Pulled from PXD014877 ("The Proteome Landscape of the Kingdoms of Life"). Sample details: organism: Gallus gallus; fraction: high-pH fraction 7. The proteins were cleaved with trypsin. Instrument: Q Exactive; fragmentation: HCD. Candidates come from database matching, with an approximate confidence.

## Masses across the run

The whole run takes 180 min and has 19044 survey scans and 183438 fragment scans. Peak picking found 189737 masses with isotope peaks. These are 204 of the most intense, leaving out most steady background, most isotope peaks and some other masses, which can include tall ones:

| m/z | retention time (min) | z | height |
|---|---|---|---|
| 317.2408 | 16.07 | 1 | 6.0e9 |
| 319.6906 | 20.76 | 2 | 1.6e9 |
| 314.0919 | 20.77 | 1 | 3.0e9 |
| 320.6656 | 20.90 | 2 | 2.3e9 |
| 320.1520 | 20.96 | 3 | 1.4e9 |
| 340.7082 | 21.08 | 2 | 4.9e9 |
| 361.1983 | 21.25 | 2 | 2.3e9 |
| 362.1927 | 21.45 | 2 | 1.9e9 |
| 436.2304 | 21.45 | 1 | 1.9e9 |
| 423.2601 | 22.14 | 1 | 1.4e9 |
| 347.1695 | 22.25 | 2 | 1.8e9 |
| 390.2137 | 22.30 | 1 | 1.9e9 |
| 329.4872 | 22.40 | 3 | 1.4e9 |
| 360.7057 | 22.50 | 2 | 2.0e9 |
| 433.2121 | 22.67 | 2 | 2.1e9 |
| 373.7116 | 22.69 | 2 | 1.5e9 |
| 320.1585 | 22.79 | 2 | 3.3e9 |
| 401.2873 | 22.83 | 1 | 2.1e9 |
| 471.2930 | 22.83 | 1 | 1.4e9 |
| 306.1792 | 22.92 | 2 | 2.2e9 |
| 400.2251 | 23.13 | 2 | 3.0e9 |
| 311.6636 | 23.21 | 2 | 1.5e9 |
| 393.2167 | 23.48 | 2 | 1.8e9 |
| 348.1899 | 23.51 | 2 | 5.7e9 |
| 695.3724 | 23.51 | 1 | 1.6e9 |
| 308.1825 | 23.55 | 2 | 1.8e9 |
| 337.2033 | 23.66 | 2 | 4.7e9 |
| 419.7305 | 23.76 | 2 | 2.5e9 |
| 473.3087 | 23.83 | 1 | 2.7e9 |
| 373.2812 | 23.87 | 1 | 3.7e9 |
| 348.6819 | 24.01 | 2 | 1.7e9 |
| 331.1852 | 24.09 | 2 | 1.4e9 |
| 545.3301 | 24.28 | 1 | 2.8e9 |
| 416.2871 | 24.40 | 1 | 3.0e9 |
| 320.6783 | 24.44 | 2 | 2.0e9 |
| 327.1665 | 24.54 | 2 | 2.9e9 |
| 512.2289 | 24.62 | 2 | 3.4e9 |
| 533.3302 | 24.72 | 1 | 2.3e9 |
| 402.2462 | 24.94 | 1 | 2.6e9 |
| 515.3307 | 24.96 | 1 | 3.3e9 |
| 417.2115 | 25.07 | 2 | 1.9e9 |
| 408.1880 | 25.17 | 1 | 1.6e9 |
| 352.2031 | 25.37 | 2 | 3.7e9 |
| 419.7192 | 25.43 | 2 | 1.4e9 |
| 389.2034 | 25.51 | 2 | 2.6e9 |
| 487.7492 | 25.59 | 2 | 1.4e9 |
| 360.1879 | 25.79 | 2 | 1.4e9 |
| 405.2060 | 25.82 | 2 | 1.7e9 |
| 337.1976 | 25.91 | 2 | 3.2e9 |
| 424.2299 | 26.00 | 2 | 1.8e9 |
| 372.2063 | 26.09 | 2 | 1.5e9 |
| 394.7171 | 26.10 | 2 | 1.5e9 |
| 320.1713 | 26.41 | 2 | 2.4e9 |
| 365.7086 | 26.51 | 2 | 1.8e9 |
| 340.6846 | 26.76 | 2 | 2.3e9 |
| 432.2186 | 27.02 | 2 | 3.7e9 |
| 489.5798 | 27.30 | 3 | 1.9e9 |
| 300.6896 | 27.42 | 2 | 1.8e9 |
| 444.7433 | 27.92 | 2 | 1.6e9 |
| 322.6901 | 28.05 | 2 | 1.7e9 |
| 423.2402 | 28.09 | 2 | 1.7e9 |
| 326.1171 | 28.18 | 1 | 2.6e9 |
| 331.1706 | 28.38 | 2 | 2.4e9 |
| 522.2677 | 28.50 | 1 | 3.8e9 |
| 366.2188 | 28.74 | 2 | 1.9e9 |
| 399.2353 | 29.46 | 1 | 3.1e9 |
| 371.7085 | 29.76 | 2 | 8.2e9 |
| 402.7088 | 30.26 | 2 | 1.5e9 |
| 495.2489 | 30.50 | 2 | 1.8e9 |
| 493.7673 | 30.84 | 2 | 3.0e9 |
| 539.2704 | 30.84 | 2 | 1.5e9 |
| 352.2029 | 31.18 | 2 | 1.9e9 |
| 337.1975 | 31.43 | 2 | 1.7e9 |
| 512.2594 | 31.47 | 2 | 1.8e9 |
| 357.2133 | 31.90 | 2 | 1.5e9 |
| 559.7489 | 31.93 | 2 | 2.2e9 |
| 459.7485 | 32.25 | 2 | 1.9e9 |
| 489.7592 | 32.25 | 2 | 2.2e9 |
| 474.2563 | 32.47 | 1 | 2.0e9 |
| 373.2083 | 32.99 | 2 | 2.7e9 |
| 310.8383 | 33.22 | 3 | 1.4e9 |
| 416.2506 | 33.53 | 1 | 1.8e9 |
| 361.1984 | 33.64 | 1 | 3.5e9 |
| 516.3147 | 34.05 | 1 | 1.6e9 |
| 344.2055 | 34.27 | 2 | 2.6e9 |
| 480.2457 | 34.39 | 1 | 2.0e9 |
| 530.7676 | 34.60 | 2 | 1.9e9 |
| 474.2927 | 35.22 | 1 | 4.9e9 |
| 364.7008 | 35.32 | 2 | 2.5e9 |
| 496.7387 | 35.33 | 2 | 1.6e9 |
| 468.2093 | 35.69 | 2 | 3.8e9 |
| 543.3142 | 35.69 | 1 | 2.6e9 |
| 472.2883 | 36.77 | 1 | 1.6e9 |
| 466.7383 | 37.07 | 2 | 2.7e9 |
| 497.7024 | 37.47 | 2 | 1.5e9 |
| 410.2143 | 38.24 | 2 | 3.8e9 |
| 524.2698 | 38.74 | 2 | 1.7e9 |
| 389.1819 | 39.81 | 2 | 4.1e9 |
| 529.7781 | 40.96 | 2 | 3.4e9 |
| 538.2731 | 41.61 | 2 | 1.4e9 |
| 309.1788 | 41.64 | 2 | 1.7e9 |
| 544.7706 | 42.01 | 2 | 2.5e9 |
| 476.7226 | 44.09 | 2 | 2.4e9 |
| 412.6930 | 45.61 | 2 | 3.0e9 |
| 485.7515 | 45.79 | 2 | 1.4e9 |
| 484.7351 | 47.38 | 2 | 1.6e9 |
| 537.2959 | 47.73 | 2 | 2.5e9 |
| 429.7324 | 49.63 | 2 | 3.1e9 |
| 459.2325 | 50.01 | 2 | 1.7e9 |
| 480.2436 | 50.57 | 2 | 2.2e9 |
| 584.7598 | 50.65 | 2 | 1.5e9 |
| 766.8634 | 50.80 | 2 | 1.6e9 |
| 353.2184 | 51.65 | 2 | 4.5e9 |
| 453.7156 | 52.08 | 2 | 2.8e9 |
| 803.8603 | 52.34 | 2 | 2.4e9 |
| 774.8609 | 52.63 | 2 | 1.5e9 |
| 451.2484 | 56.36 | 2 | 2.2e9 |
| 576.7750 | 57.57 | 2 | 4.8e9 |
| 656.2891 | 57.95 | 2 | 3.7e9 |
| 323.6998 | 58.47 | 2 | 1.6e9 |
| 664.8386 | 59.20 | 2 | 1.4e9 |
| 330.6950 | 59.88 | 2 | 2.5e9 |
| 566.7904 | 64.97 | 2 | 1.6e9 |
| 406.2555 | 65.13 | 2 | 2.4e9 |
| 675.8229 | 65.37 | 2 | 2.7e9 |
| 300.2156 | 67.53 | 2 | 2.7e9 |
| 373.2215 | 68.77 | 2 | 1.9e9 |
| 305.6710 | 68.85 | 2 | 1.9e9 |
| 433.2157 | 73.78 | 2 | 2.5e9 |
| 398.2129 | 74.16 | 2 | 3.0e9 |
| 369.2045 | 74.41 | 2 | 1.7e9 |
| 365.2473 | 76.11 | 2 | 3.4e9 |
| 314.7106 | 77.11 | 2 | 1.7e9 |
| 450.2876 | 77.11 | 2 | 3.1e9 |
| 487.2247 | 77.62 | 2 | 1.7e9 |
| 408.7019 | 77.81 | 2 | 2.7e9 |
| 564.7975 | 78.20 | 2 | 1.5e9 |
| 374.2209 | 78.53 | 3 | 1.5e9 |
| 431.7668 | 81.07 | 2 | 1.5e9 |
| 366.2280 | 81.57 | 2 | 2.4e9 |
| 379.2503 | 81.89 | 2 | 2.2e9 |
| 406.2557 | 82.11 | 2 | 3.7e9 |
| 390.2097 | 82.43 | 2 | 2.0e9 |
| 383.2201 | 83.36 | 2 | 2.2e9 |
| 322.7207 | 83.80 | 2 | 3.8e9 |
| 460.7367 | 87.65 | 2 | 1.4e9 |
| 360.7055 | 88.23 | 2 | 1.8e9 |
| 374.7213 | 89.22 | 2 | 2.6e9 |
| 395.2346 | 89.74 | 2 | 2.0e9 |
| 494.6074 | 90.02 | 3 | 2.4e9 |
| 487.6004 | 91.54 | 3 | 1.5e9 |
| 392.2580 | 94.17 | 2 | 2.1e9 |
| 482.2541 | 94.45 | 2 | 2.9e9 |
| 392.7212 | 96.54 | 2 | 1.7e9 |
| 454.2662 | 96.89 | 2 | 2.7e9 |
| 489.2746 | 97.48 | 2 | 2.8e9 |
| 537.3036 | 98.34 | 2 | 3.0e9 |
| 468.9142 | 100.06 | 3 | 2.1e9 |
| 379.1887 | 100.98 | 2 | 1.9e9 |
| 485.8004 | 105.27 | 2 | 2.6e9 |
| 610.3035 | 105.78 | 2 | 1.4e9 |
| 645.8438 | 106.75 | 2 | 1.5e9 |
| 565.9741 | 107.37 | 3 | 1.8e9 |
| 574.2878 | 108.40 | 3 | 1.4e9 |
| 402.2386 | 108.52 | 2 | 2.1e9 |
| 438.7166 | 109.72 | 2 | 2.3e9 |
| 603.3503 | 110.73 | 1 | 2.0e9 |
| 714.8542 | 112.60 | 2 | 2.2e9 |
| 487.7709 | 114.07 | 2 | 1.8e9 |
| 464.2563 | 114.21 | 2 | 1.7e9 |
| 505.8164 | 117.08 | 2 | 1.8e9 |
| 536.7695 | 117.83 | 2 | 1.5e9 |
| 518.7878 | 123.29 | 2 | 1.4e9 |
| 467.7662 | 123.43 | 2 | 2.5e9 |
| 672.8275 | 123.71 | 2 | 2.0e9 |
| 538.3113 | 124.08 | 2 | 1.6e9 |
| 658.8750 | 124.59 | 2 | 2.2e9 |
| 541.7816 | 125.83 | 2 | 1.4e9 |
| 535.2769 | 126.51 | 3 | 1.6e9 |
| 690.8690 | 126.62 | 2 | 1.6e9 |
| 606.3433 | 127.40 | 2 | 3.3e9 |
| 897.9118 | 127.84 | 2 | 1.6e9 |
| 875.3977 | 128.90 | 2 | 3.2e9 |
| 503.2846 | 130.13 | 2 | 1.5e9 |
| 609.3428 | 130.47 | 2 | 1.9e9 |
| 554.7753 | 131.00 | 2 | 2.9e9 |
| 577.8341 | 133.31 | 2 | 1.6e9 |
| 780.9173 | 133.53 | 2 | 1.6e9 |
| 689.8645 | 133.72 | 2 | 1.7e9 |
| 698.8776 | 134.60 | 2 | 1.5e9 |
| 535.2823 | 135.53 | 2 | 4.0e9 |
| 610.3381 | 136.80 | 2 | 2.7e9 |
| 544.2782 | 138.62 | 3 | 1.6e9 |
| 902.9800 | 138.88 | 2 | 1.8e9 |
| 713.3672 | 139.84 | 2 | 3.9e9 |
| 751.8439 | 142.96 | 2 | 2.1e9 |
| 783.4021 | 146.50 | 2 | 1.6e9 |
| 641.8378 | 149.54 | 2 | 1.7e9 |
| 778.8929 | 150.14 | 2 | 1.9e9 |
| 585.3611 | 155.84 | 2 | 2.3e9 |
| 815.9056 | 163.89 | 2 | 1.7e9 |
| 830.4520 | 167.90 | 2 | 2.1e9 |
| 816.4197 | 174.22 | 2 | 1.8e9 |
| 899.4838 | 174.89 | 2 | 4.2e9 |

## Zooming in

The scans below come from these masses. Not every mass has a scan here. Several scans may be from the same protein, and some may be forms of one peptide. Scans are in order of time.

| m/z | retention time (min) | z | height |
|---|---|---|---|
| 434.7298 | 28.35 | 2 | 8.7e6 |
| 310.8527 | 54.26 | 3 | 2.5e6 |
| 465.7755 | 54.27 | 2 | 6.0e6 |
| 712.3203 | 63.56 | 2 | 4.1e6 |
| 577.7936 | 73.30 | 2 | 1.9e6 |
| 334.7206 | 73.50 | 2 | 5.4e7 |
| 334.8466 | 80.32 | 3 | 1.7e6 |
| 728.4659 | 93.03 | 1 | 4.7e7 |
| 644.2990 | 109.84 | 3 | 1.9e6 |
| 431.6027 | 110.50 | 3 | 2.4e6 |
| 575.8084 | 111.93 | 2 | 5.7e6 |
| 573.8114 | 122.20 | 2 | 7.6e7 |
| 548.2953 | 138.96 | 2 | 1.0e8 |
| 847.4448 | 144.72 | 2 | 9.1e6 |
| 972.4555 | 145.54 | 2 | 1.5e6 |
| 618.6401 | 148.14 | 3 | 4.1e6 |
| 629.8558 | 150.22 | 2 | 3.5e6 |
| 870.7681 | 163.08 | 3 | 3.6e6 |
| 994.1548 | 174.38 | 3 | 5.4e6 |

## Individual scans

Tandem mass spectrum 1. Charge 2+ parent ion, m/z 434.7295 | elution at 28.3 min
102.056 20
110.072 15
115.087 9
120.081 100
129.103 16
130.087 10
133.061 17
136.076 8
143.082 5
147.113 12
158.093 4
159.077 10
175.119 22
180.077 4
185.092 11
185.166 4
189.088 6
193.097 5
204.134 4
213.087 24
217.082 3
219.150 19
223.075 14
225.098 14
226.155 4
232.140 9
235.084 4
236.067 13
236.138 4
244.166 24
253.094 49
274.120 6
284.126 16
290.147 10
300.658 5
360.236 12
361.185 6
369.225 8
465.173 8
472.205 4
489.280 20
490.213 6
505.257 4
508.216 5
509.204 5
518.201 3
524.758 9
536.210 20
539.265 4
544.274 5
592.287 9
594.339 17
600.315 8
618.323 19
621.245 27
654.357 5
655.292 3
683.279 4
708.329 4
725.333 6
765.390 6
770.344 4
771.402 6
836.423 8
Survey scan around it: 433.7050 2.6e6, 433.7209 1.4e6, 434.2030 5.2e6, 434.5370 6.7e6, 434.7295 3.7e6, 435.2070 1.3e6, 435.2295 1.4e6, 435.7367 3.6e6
Identified fragments:
y1: 147.113
y2: 244.166
y8: 771.402
b2: 213.087
b3: 284.126
y1-18: 129.103
y1-17: 130.087
y2-18: 226.155
b6-18: 508.216
b6-17: 509.204
a2: 185.092
Peptide: PDANGAVPK
Confidence: 0.99

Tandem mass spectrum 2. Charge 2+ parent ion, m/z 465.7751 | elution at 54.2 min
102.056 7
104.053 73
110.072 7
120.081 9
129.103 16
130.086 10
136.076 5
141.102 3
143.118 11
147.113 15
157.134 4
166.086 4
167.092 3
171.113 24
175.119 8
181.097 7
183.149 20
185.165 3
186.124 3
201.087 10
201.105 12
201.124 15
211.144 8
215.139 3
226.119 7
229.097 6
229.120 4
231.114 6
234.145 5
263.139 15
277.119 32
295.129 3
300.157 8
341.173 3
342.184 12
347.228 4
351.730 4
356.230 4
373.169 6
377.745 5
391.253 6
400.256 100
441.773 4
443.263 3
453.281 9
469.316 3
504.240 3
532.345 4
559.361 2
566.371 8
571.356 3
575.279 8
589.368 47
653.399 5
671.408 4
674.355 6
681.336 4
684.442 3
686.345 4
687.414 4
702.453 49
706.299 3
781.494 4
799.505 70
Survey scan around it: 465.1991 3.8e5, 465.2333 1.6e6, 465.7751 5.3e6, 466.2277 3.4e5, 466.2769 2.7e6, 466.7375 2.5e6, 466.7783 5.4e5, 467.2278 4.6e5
Identified fragments:
y1: 147.113
y2: 234.145
y3: 347.228
y4: 532.345
y5: 589.368
y6: 702.453
y6^2: 351.730
y7: 799.505
y7^2: 400.256
b3: 342.184
y1-18: 129.103
y1-17: 130.086
y5-18: 571.356
y6-18: 684.442
y7-18: 781.494
y7-18^2: 391.253
a2: 201.105
int. LG-28: 143.118
int. LG: 171.113
int. PL-28: 183.149
int. LS: 201.124
int. PL: 211.144
int. LGK[+57.0215]: 356.230
int. GK[+57.0215]LS: 443.263
int. PLGK[+57.0215]: 453.281
int. LGK[+57.0215]L: 469.316
int. PLGK[+57.0215]LS: 653.399
imm M: 104.053
Peptide: MPLGK[+57.0215]LSK
Confidence: 0.90

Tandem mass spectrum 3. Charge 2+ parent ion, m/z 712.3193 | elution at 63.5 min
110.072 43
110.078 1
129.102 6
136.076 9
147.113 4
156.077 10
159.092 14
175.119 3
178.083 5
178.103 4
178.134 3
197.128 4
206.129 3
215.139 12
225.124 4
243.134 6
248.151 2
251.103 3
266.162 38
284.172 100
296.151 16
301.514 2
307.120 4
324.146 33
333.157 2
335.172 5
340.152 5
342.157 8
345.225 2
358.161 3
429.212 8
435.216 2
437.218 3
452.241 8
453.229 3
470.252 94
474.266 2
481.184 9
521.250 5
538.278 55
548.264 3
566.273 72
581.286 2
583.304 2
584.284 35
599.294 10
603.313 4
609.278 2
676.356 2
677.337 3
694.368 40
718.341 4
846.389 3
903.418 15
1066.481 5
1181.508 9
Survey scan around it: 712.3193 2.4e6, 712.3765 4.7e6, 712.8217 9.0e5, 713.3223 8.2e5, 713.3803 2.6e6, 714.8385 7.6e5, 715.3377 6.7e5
Identified fragments:
y1: 175.119
y3: 345.225
y4: 474.266
y5: 603.313
y6: 718.341
y7: 846.389
y8: 903.418
y9: 1066.481
y10: 1181.508
b2: 243.134
b3: 358.161
b2-18: 225.124
b3-18: 340.152
a2: 215.139
imm Y: 136.076
Peptide: EIDYGQDEEAVR
Confidence: 0.90

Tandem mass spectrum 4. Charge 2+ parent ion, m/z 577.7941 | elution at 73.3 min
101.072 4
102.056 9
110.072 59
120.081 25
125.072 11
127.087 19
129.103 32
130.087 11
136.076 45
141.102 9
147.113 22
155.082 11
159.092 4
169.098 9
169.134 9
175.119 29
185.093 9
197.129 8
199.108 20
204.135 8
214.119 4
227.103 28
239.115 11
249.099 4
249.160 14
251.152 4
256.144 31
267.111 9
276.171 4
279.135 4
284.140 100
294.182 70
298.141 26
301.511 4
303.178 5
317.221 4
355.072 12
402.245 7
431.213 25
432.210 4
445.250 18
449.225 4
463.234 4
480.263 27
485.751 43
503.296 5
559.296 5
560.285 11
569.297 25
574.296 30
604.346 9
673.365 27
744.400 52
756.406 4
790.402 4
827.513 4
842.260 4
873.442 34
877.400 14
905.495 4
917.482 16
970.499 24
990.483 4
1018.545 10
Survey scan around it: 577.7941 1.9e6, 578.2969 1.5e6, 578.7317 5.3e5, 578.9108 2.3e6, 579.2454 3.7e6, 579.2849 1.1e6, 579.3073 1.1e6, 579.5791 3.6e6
Identified fragments:
y1: 175.119
y4: 445.250
y5: 574.296
y6: 673.365
y7: 744.400
y8: 873.442
y9: 970.499
y9^2: 485.751
b2: 185.093
y5-17^2: 279.135
int. APE: 298.141
imm E: 102.056
Peptide: [+42.0106]-AAPEAVEGNVR
Confidence: 0.99

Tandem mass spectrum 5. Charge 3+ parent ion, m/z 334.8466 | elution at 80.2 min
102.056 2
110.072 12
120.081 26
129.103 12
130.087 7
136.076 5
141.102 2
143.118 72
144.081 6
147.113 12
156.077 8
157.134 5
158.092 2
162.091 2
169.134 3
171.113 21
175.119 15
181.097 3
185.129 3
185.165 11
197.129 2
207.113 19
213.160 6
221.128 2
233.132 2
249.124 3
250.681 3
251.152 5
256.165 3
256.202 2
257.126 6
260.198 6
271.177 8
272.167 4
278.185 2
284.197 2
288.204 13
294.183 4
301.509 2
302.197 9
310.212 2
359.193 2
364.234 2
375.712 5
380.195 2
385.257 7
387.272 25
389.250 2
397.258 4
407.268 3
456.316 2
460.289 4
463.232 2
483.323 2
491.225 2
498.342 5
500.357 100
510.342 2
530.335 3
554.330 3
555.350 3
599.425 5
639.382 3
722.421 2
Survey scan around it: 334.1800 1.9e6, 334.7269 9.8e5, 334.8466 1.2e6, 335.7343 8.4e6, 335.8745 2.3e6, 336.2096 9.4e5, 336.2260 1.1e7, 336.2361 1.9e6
Identified fragments:
y1: 147.113
y2: 260.198
y3: 397.258
y4: 510.342
y5: 639.382
y1-18: 129.103
y1-17: 130.087
y6-18^2: 375.712
a2: 207.113
imm E: 102.056
imm H: 110.072
imm F: 120.081
Peptide: SFEELHLK
Confidence: 0.80

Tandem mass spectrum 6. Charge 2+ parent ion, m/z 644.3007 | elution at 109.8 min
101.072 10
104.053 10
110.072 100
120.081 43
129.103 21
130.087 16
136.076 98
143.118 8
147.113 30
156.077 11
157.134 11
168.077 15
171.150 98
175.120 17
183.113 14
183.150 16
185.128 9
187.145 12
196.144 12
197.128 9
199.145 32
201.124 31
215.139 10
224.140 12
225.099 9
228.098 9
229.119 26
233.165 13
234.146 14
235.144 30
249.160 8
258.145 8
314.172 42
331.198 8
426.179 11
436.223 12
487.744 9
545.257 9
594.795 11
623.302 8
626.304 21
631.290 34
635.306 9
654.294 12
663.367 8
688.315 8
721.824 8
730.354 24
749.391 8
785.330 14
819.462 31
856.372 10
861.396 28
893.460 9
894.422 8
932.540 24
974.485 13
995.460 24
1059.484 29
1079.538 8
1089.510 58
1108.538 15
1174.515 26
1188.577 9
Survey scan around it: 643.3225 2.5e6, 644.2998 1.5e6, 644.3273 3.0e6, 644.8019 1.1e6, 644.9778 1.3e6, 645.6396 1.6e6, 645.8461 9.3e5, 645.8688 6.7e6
Identified fragments:
y1: 147.113
y9: 1059.484
y10: 1174.515
b2: 229.119
y1-18: 129.103
y1-17: 130.087
y2-18: 258.145
a2: 201.124
p-18^2: 635.306
Peptide: LDTDDLD[-18.0106]EIEK
Confidence: 0.10
Other candidates: LDTD[-18.0106]DLDEIEK (0.10); LDTDD[-18.0106]LDEIEK (0.10); LDT[-18.0106]DDLDEIEK (0.05)
The site of the modification is ambiguous.

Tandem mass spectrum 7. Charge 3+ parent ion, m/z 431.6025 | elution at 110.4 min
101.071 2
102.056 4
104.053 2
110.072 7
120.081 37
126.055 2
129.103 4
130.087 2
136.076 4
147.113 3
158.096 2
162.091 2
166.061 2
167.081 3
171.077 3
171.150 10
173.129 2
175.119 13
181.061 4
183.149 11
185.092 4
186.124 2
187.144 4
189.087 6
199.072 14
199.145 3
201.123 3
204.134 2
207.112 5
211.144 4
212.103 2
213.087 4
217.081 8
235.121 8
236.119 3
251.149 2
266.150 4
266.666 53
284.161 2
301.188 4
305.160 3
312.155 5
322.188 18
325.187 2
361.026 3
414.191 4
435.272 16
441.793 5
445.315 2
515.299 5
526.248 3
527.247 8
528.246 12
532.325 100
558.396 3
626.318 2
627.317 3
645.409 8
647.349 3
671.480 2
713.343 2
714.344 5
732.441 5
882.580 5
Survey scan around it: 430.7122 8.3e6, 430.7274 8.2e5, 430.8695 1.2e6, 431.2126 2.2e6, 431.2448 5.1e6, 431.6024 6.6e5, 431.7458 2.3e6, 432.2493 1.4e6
Identified fragments:
y1: 147.113
y3: 445.315
y4: 558.396
y5: 671.480
y7: 882.580
y7^2: 441.793
b2: 199.145
y1-18: 129.103
y1-17: 130.087
a2: 171.150
Peptide: VVPDPNIIK[+57.0215]LK
Confidence: 0.40

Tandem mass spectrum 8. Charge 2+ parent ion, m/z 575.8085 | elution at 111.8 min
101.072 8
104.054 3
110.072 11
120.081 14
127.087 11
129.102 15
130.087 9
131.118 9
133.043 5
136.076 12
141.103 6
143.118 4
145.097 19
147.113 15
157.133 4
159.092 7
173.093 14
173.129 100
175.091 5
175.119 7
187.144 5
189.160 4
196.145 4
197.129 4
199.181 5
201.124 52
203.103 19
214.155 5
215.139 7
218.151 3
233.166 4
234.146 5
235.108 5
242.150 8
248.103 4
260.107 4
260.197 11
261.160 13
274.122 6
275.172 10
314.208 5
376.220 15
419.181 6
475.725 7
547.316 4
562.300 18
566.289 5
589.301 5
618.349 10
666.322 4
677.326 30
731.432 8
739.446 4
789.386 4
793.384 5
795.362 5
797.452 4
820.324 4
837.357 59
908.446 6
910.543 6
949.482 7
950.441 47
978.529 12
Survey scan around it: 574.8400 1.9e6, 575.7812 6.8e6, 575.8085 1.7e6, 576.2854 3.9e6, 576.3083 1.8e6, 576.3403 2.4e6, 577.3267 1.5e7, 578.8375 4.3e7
Identified fragments:
y1: 147.113
y2: 234.146
y5: 547.316
y6: 618.349
y7: 731.432
y9: 978.529
b2: 173.093
y1-18: 129.102
y1-17: 130.087
a2: 145.097
imm W: 159.092
Peptide: TAGW[+3.9949]LAAELSK
Confidence: 0.40

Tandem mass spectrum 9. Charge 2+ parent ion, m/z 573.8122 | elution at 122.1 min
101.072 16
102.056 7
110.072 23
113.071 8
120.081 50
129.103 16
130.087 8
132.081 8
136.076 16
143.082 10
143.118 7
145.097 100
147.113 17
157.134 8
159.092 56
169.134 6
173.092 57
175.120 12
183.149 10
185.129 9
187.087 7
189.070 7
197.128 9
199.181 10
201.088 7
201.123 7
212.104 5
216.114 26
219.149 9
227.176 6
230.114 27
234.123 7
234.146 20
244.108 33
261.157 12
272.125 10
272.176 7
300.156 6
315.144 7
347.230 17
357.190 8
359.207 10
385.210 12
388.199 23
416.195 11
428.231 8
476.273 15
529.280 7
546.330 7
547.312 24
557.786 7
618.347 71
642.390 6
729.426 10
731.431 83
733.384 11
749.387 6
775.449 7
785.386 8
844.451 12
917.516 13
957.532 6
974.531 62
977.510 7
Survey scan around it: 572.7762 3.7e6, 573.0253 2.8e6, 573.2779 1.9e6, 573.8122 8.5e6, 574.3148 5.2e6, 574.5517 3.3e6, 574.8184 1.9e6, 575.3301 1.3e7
Identified fragments:
y1: 147.113
y2: 234.146
y3: 347.230
y4: 476.273
y5: 547.312
y6: 618.347
y7: 731.431
y8: 917.516
y9: 974.531
b2: 173.092
b3: 230.114
b4: 416.195
b5: 529.280
y1-18: 129.103
y1-17: 130.087
b3-18: 212.104
a2: 145.097
a4: 388.199
int. AA: 143.082
int. LA-28: 157.134
int. LA: 185.129
int. AE: 201.088
int. LS: 201.123
int. GW-28: 216.114
int. GW: 244.108
int. AAE: 272.125
int. AGW: 315.144
int. GWL: 357.190
int. LAAE: 385.210
int. AGWL: 428.231
imm E: 102.056
imm W: 159.092
Peptide: TAGWLAAELSK
Confidence: 0.99

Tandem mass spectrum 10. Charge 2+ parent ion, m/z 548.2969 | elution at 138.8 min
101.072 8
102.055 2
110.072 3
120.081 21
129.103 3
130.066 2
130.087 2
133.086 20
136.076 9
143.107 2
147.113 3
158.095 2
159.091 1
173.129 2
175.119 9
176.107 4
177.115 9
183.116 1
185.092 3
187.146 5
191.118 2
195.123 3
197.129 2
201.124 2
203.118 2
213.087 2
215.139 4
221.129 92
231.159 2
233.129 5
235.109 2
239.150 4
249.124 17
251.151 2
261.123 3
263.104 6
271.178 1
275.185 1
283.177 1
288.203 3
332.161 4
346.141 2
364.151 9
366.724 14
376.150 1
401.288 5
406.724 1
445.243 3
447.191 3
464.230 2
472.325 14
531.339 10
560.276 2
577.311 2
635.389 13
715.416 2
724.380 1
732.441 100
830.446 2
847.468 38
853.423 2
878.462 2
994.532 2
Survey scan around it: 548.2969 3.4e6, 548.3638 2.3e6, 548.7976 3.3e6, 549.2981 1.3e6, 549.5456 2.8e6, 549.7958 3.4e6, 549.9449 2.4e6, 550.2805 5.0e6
Identified fragments:
y1: 175.119
y2: 288.203
y3: 401.288
y4: 472.325
y5: 635.389
y6: 732.441
y6^2: 366.724
y7: 847.468
y8: 994.532
b2: 249.124
b3: 364.151
y2-17: 271.178
y6-17: 715.416
y7-17: 830.446
b3-18: 346.141
a2: 221.129
int. DP-28: 185.092
int. DP: 213.087
int. PY-28: 233.129
int. YA: 235.109
int. PY: 261.123
int. FD: 263.104
int. PYA: 332.161
int. DPY: 376.150
int. PYAI: 445.243
int. DPYA: 447.191
imm F: 120.081
imm Y: 136.076
Peptide: TFDPYAIIR
Confidence: 0.99

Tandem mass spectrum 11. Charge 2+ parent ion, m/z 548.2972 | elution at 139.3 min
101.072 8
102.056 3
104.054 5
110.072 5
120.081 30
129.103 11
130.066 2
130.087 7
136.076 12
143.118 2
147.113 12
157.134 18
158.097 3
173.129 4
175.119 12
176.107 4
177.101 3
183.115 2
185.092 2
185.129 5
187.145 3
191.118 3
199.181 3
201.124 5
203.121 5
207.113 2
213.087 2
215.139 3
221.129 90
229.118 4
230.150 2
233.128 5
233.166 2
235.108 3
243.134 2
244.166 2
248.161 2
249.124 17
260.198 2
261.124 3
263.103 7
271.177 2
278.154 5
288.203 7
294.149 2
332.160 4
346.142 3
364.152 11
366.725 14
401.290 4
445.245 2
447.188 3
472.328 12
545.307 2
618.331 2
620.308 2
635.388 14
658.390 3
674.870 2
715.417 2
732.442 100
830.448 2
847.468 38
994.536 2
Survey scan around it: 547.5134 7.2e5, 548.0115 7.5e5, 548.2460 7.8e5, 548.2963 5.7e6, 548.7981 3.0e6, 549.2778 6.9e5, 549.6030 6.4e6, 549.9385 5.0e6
The same precursor as scan 10. The peaks in common include scan 10's y2, y3, y4, y5, y6, y6^2, y7 and y8.
Identified fragments:
y1: 175.119
y2: 288.203
y3: 401.290
y4: 472.328
y5: 635.388
y6: 732.442
y6^2: 366.725
y7: 847.468
y8: 994.536
b2: 249.124
b3: 364.152
y2-17: 271.177
y6-17: 715.417
y7-17: 830.448
b3-18: 346.142
a2: 221.129
int. AI-28: 157.134
int. DP-28: 185.092
int. AI: 185.129
int. YA-28: 207.113
int. DP: 213.087
int. PY-28: 233.128
int. YA: 235.108
int. PY: 261.124
int. FD: 263.103
int. PYA: 332.160
int. PYAI: 445.245
int. DPYA: 447.188
imm F: 120.081
imm Y: 136.076
Peptide: TFDPYAIIR
Confidence: 0.99

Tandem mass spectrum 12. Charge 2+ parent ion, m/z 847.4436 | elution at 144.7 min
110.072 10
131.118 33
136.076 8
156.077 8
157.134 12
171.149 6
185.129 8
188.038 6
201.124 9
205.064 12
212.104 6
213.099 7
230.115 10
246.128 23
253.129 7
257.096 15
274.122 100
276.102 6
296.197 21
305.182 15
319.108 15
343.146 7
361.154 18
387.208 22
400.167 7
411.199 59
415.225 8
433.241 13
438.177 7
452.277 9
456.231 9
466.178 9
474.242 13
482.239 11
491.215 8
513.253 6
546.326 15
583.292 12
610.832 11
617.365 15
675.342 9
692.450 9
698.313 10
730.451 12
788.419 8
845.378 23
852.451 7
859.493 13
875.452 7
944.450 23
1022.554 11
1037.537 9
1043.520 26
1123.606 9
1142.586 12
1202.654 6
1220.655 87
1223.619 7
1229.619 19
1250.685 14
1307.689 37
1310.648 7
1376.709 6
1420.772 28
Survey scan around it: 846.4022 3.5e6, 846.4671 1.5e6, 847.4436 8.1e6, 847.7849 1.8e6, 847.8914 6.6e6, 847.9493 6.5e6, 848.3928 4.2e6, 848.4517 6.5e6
Identified fragments:
y3: 305.182
y4: 433.241
y5: 546.326
y6: 617.365
y7: 730.451
y8: 859.493
y9: 1022.554
y10: 1123.606
y11: 1220.655
y11^2: 610.832
y12: 1307.689
y13: 1420.772
b2: 274.122
b3: 387.208
b4: 474.242
y11-18: 1202.654
b4-18: 456.231
a2: 246.128
int. LA-28: 157.134
int. LA: 185.129
int. LS: 201.124
int. QT-18: 212.104
int. QT: 230.115
int. C[+57.0215]LS-18: 343.146
int. C[+57.0215]LS: 361.154
int. PTYE: 491.215
int. PTYELA: 675.342
imm Y: 136.076
Peptide: LC[+57.0215]LSPTYELALQTGK
Confidence: 0.75
Other candidates: LC[+57.0215]ISPTYELALQTGK (0.25)
The sequence fits with Ile and with Leu.

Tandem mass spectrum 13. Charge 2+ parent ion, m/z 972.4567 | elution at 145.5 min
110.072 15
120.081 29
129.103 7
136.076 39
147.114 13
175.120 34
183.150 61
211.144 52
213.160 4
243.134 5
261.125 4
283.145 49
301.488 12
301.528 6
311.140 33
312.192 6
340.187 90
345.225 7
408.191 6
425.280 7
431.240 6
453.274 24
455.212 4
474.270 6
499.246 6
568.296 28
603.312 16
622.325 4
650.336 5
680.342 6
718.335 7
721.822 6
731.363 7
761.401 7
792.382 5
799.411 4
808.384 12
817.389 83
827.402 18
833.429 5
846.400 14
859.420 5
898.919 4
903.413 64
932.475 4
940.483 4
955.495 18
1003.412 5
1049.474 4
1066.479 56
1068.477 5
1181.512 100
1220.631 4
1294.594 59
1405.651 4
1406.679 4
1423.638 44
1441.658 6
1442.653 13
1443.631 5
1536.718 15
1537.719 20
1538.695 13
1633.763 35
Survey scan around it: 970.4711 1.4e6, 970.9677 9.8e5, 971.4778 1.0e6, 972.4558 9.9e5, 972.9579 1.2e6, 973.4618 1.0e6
Against scan 3, this peptide measures about 520.27 Da heavier. Shared peaks include scan 3's y3, y4, y5, y6, y7, y8, y9 and y10.
Identified fragments:
y1: 175.120
y3: 345.225
y4: 474.270
y5: 603.312
y6: 718.335
y7: 846.400
y8: 903.413
y9: 1066.479
y10: 1181.512
y11: 1294.594
y12: 1423.638
y13: 1536.718
y14: 1633.763
y14^2: 817.389
y15^2: 898.919
b2: 311.140
b3: 408.191
y14-18^2: 808.384
a2: 283.145
int. PL-28: 183.150
int. PL: 211.144
int. LE: 243.134
int. YP: 261.125
int. PLE: 340.187
int. PLEI: 453.274
int. PLEID: 568.296
int. PLEIDY: 731.363
imm F: 120.081
imm Y: 136.076
y13 isotope: 1537.719
Peptide: FYPLEIDYGQDEEAVR
Confidence: 0.99

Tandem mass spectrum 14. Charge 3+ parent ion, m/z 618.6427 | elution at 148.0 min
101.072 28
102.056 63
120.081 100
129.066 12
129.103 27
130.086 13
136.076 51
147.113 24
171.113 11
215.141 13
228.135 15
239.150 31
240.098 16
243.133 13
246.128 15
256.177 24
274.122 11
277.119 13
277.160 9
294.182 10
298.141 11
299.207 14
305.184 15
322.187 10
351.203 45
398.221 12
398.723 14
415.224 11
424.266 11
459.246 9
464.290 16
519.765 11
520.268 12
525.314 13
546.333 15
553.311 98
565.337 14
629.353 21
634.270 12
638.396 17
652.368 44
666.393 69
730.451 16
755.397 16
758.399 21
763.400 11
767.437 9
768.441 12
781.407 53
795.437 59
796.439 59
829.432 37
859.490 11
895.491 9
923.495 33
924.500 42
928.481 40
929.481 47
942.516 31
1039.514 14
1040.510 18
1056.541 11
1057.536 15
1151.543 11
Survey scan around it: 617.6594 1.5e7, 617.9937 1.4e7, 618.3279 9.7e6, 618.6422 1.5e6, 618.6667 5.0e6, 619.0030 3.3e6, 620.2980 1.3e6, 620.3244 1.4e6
Identified fragments:
y1: 147.113
y3: 305.184
y5: 546.333
y7: 730.451
y8: 859.490
b2: 274.122
b5: 634.270
y1-18: 129.103
y1-17: 130.086
y4-18: 415.224
a2: 246.128
imm Q: 101.072
imm E: 102.056
imm Y: 136.076
Peptide: C[+57.0215]LC[+57.0215]LSPTYELALQTGK
Confidence: 0.65
Other candidates: C[+57.0215]LC[+57.0215]ISPTYELALQTGK (0.25)
The sequence fits with Ile and with Leu.

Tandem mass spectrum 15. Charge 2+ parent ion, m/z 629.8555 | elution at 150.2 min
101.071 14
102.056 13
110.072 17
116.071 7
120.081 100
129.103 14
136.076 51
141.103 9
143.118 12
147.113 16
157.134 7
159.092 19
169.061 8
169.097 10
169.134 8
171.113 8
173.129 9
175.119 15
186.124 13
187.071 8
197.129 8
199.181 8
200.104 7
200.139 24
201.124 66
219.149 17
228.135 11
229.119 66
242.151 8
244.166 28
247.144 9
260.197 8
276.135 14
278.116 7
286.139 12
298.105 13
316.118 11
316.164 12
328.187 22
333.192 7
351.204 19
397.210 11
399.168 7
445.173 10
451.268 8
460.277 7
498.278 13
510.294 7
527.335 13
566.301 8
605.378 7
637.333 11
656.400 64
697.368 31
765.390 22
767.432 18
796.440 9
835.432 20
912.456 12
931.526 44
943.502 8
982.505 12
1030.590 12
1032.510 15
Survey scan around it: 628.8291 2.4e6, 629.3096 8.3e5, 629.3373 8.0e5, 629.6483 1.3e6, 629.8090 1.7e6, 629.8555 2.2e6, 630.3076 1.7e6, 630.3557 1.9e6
Identified fragments: no ion series assigned
Peptide: unassigned

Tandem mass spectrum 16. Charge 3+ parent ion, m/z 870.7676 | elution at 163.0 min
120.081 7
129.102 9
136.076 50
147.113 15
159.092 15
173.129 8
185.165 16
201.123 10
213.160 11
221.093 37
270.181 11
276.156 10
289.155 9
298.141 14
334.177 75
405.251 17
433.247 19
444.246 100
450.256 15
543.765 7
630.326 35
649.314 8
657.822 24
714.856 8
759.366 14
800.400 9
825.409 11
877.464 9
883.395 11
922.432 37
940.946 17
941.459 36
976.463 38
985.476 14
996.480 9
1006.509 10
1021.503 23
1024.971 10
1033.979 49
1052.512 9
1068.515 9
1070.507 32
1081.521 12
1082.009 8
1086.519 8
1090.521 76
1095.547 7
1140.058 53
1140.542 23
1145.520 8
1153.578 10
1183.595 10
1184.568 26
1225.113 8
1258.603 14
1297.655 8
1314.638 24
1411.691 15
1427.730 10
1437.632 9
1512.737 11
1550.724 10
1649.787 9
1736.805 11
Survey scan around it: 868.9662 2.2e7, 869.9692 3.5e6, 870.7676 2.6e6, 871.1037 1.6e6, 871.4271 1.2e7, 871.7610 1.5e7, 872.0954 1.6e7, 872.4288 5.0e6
Identified fragments:
y1: 147.113
y4: 450.256
y9: 941.459
y10: 1070.507
y11: 1183.595
y13: 1411.691
b7: 800.400
b9: 985.476
b10: 1086.519
b10^2: 543.765
b12: 1314.638
b12^2: 657.822
b13: 1427.730
y1-18: 129.102
y9-64: 877.464
y10-64: 1006.509
y10-18: 1052.512
b10-18: 1068.515
b12-17^2: 649.314
imm Y: 136.076
Peptide: ALSEHYVNATLDLIEGSM[+15.9949]TVTTTK
Confidence: 0.90
Likely interfering peptide: YGIVLDAGSSHTNLYVYEWPAEK (3+), giving b2 221.093, y2 276.156, b3 334.177, b4 433.247, y4 444.246, y5 630.326, y6 759.366, y7 922.432, y8 1021.503, y9 1184.568, y10 1297.655, y12 1512.737

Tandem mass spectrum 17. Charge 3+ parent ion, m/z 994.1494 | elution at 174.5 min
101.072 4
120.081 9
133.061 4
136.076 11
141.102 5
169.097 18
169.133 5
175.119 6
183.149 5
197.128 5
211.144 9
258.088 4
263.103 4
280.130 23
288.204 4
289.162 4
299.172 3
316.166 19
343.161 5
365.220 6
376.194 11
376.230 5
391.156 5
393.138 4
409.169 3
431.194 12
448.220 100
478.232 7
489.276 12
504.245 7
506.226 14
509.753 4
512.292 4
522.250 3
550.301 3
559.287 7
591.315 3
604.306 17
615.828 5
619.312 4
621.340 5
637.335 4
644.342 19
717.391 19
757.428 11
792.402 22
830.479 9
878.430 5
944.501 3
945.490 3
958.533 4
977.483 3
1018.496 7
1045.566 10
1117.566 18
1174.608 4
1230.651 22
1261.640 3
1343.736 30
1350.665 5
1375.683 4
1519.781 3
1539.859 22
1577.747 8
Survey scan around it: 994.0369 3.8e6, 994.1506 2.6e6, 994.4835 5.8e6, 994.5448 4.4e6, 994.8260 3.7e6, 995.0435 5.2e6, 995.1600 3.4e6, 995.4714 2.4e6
Identified fragments:
y1: 175.119
y2: 289.162
y3: 376.194
y4: 489.276
y5: 604.306
y6: 717.391
y7: 830.479
y8: 958.533
y9: 1045.566
y10: 1174.608
y11: 1261.640
y13: 1375.683
y15: 1577.747
b4: 409.169
b8: 878.430
b5-18: 504.245
int. QAV: 299.172
int. NEV: 343.161
imm Q: 101.072
imm Y: 136.076
Peptide: SAYSILNEVQQAVSDGGSESQILDLSNR
Confidence: 0.90

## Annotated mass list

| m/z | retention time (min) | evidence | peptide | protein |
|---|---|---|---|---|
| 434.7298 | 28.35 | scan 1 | PDANGAVPK | DDX19 |
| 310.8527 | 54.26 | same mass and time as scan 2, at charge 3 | MPLGK[+57.0215]LSK | PARP1 (or a close relative) |
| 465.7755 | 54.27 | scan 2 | MPLGK[+57.0215]LSK | PARP1 (or a close relative) |
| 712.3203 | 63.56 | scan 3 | EIDYGQDEEAVR | PARP1 |
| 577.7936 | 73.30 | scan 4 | [+42.0106]-AAPEAVEGNVR | KRR1 small subunit processome component (Q5ZKE0) |
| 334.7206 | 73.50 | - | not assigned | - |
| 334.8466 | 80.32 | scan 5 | SFEELHLK (uncertain) | DDX19, if the peptide is right |
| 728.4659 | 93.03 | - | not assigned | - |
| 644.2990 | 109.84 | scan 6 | LDTDDLD[-18.0106]EIEK (only a guess) | DDX19 (or a close relative), if the peptide is right |
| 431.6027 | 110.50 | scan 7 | VVPDPNIIK[+57.0215]LK (only a guess) | DDX19, if the peptide is right |
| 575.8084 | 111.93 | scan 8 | TAGW[+3.9949]LAAELSK (only a guess) | DDX19, if the peptide is right |
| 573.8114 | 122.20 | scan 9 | TAGWLAAELSK | DDX19 |
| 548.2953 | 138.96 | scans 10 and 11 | TFDPYAIIR | KRR1 small subunit processome component (Q5ZKE0) |
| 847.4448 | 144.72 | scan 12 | LC[+57.0215]LSPTYELALQTGK (I or L uncertain) | DDX19 (or a close relative) |
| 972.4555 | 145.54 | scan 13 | FYPLEIDYGQDEEAVR | PARP1 |
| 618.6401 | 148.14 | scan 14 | C[+57.0215]LC[+57.0215]LSPTYELALQTGK (I or L uncertain) | DDX19 (or a close relative) |
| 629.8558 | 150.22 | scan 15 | not assigned | - |
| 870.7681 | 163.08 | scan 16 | ALSEHYVNATLDLIEGSM[+15.9949]TVTTTK | KRR1 small subunit processome component (Q5ZKE0) |
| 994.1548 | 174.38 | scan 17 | SAYSILNEVQQAVSDGGSESQILDLSNR | PARP1 |

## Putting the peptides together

- Scans 1, 9, 12 and 14: 4 peptides of RNA helicase (DDX19, A0A8V0ZEN5). These scans cover residues 32-40, 166-181 and 346-356 of its 480 residues. 2 of the peptides could also come from a close relative. Scans 5, 6, 7 and 8 may belong here too.
- Scans 2, 3, 13 and 17: 4 peptides of Poly [ADP-ribose] polymerase 1 (PARP1, P26446). These scans cover residues 635-650, 693-700 and 705-732 of its 1011 residues. 1 of the peptides could also come from a close relative.
- Scans 4, 10, 11 and 16: 3 peptides of KRR1 small subunit processome component (RCJMB04_11h12, Q5ZKE0). These scans cover residues 2-12, 77-100 and 102-110 of its 381 residues.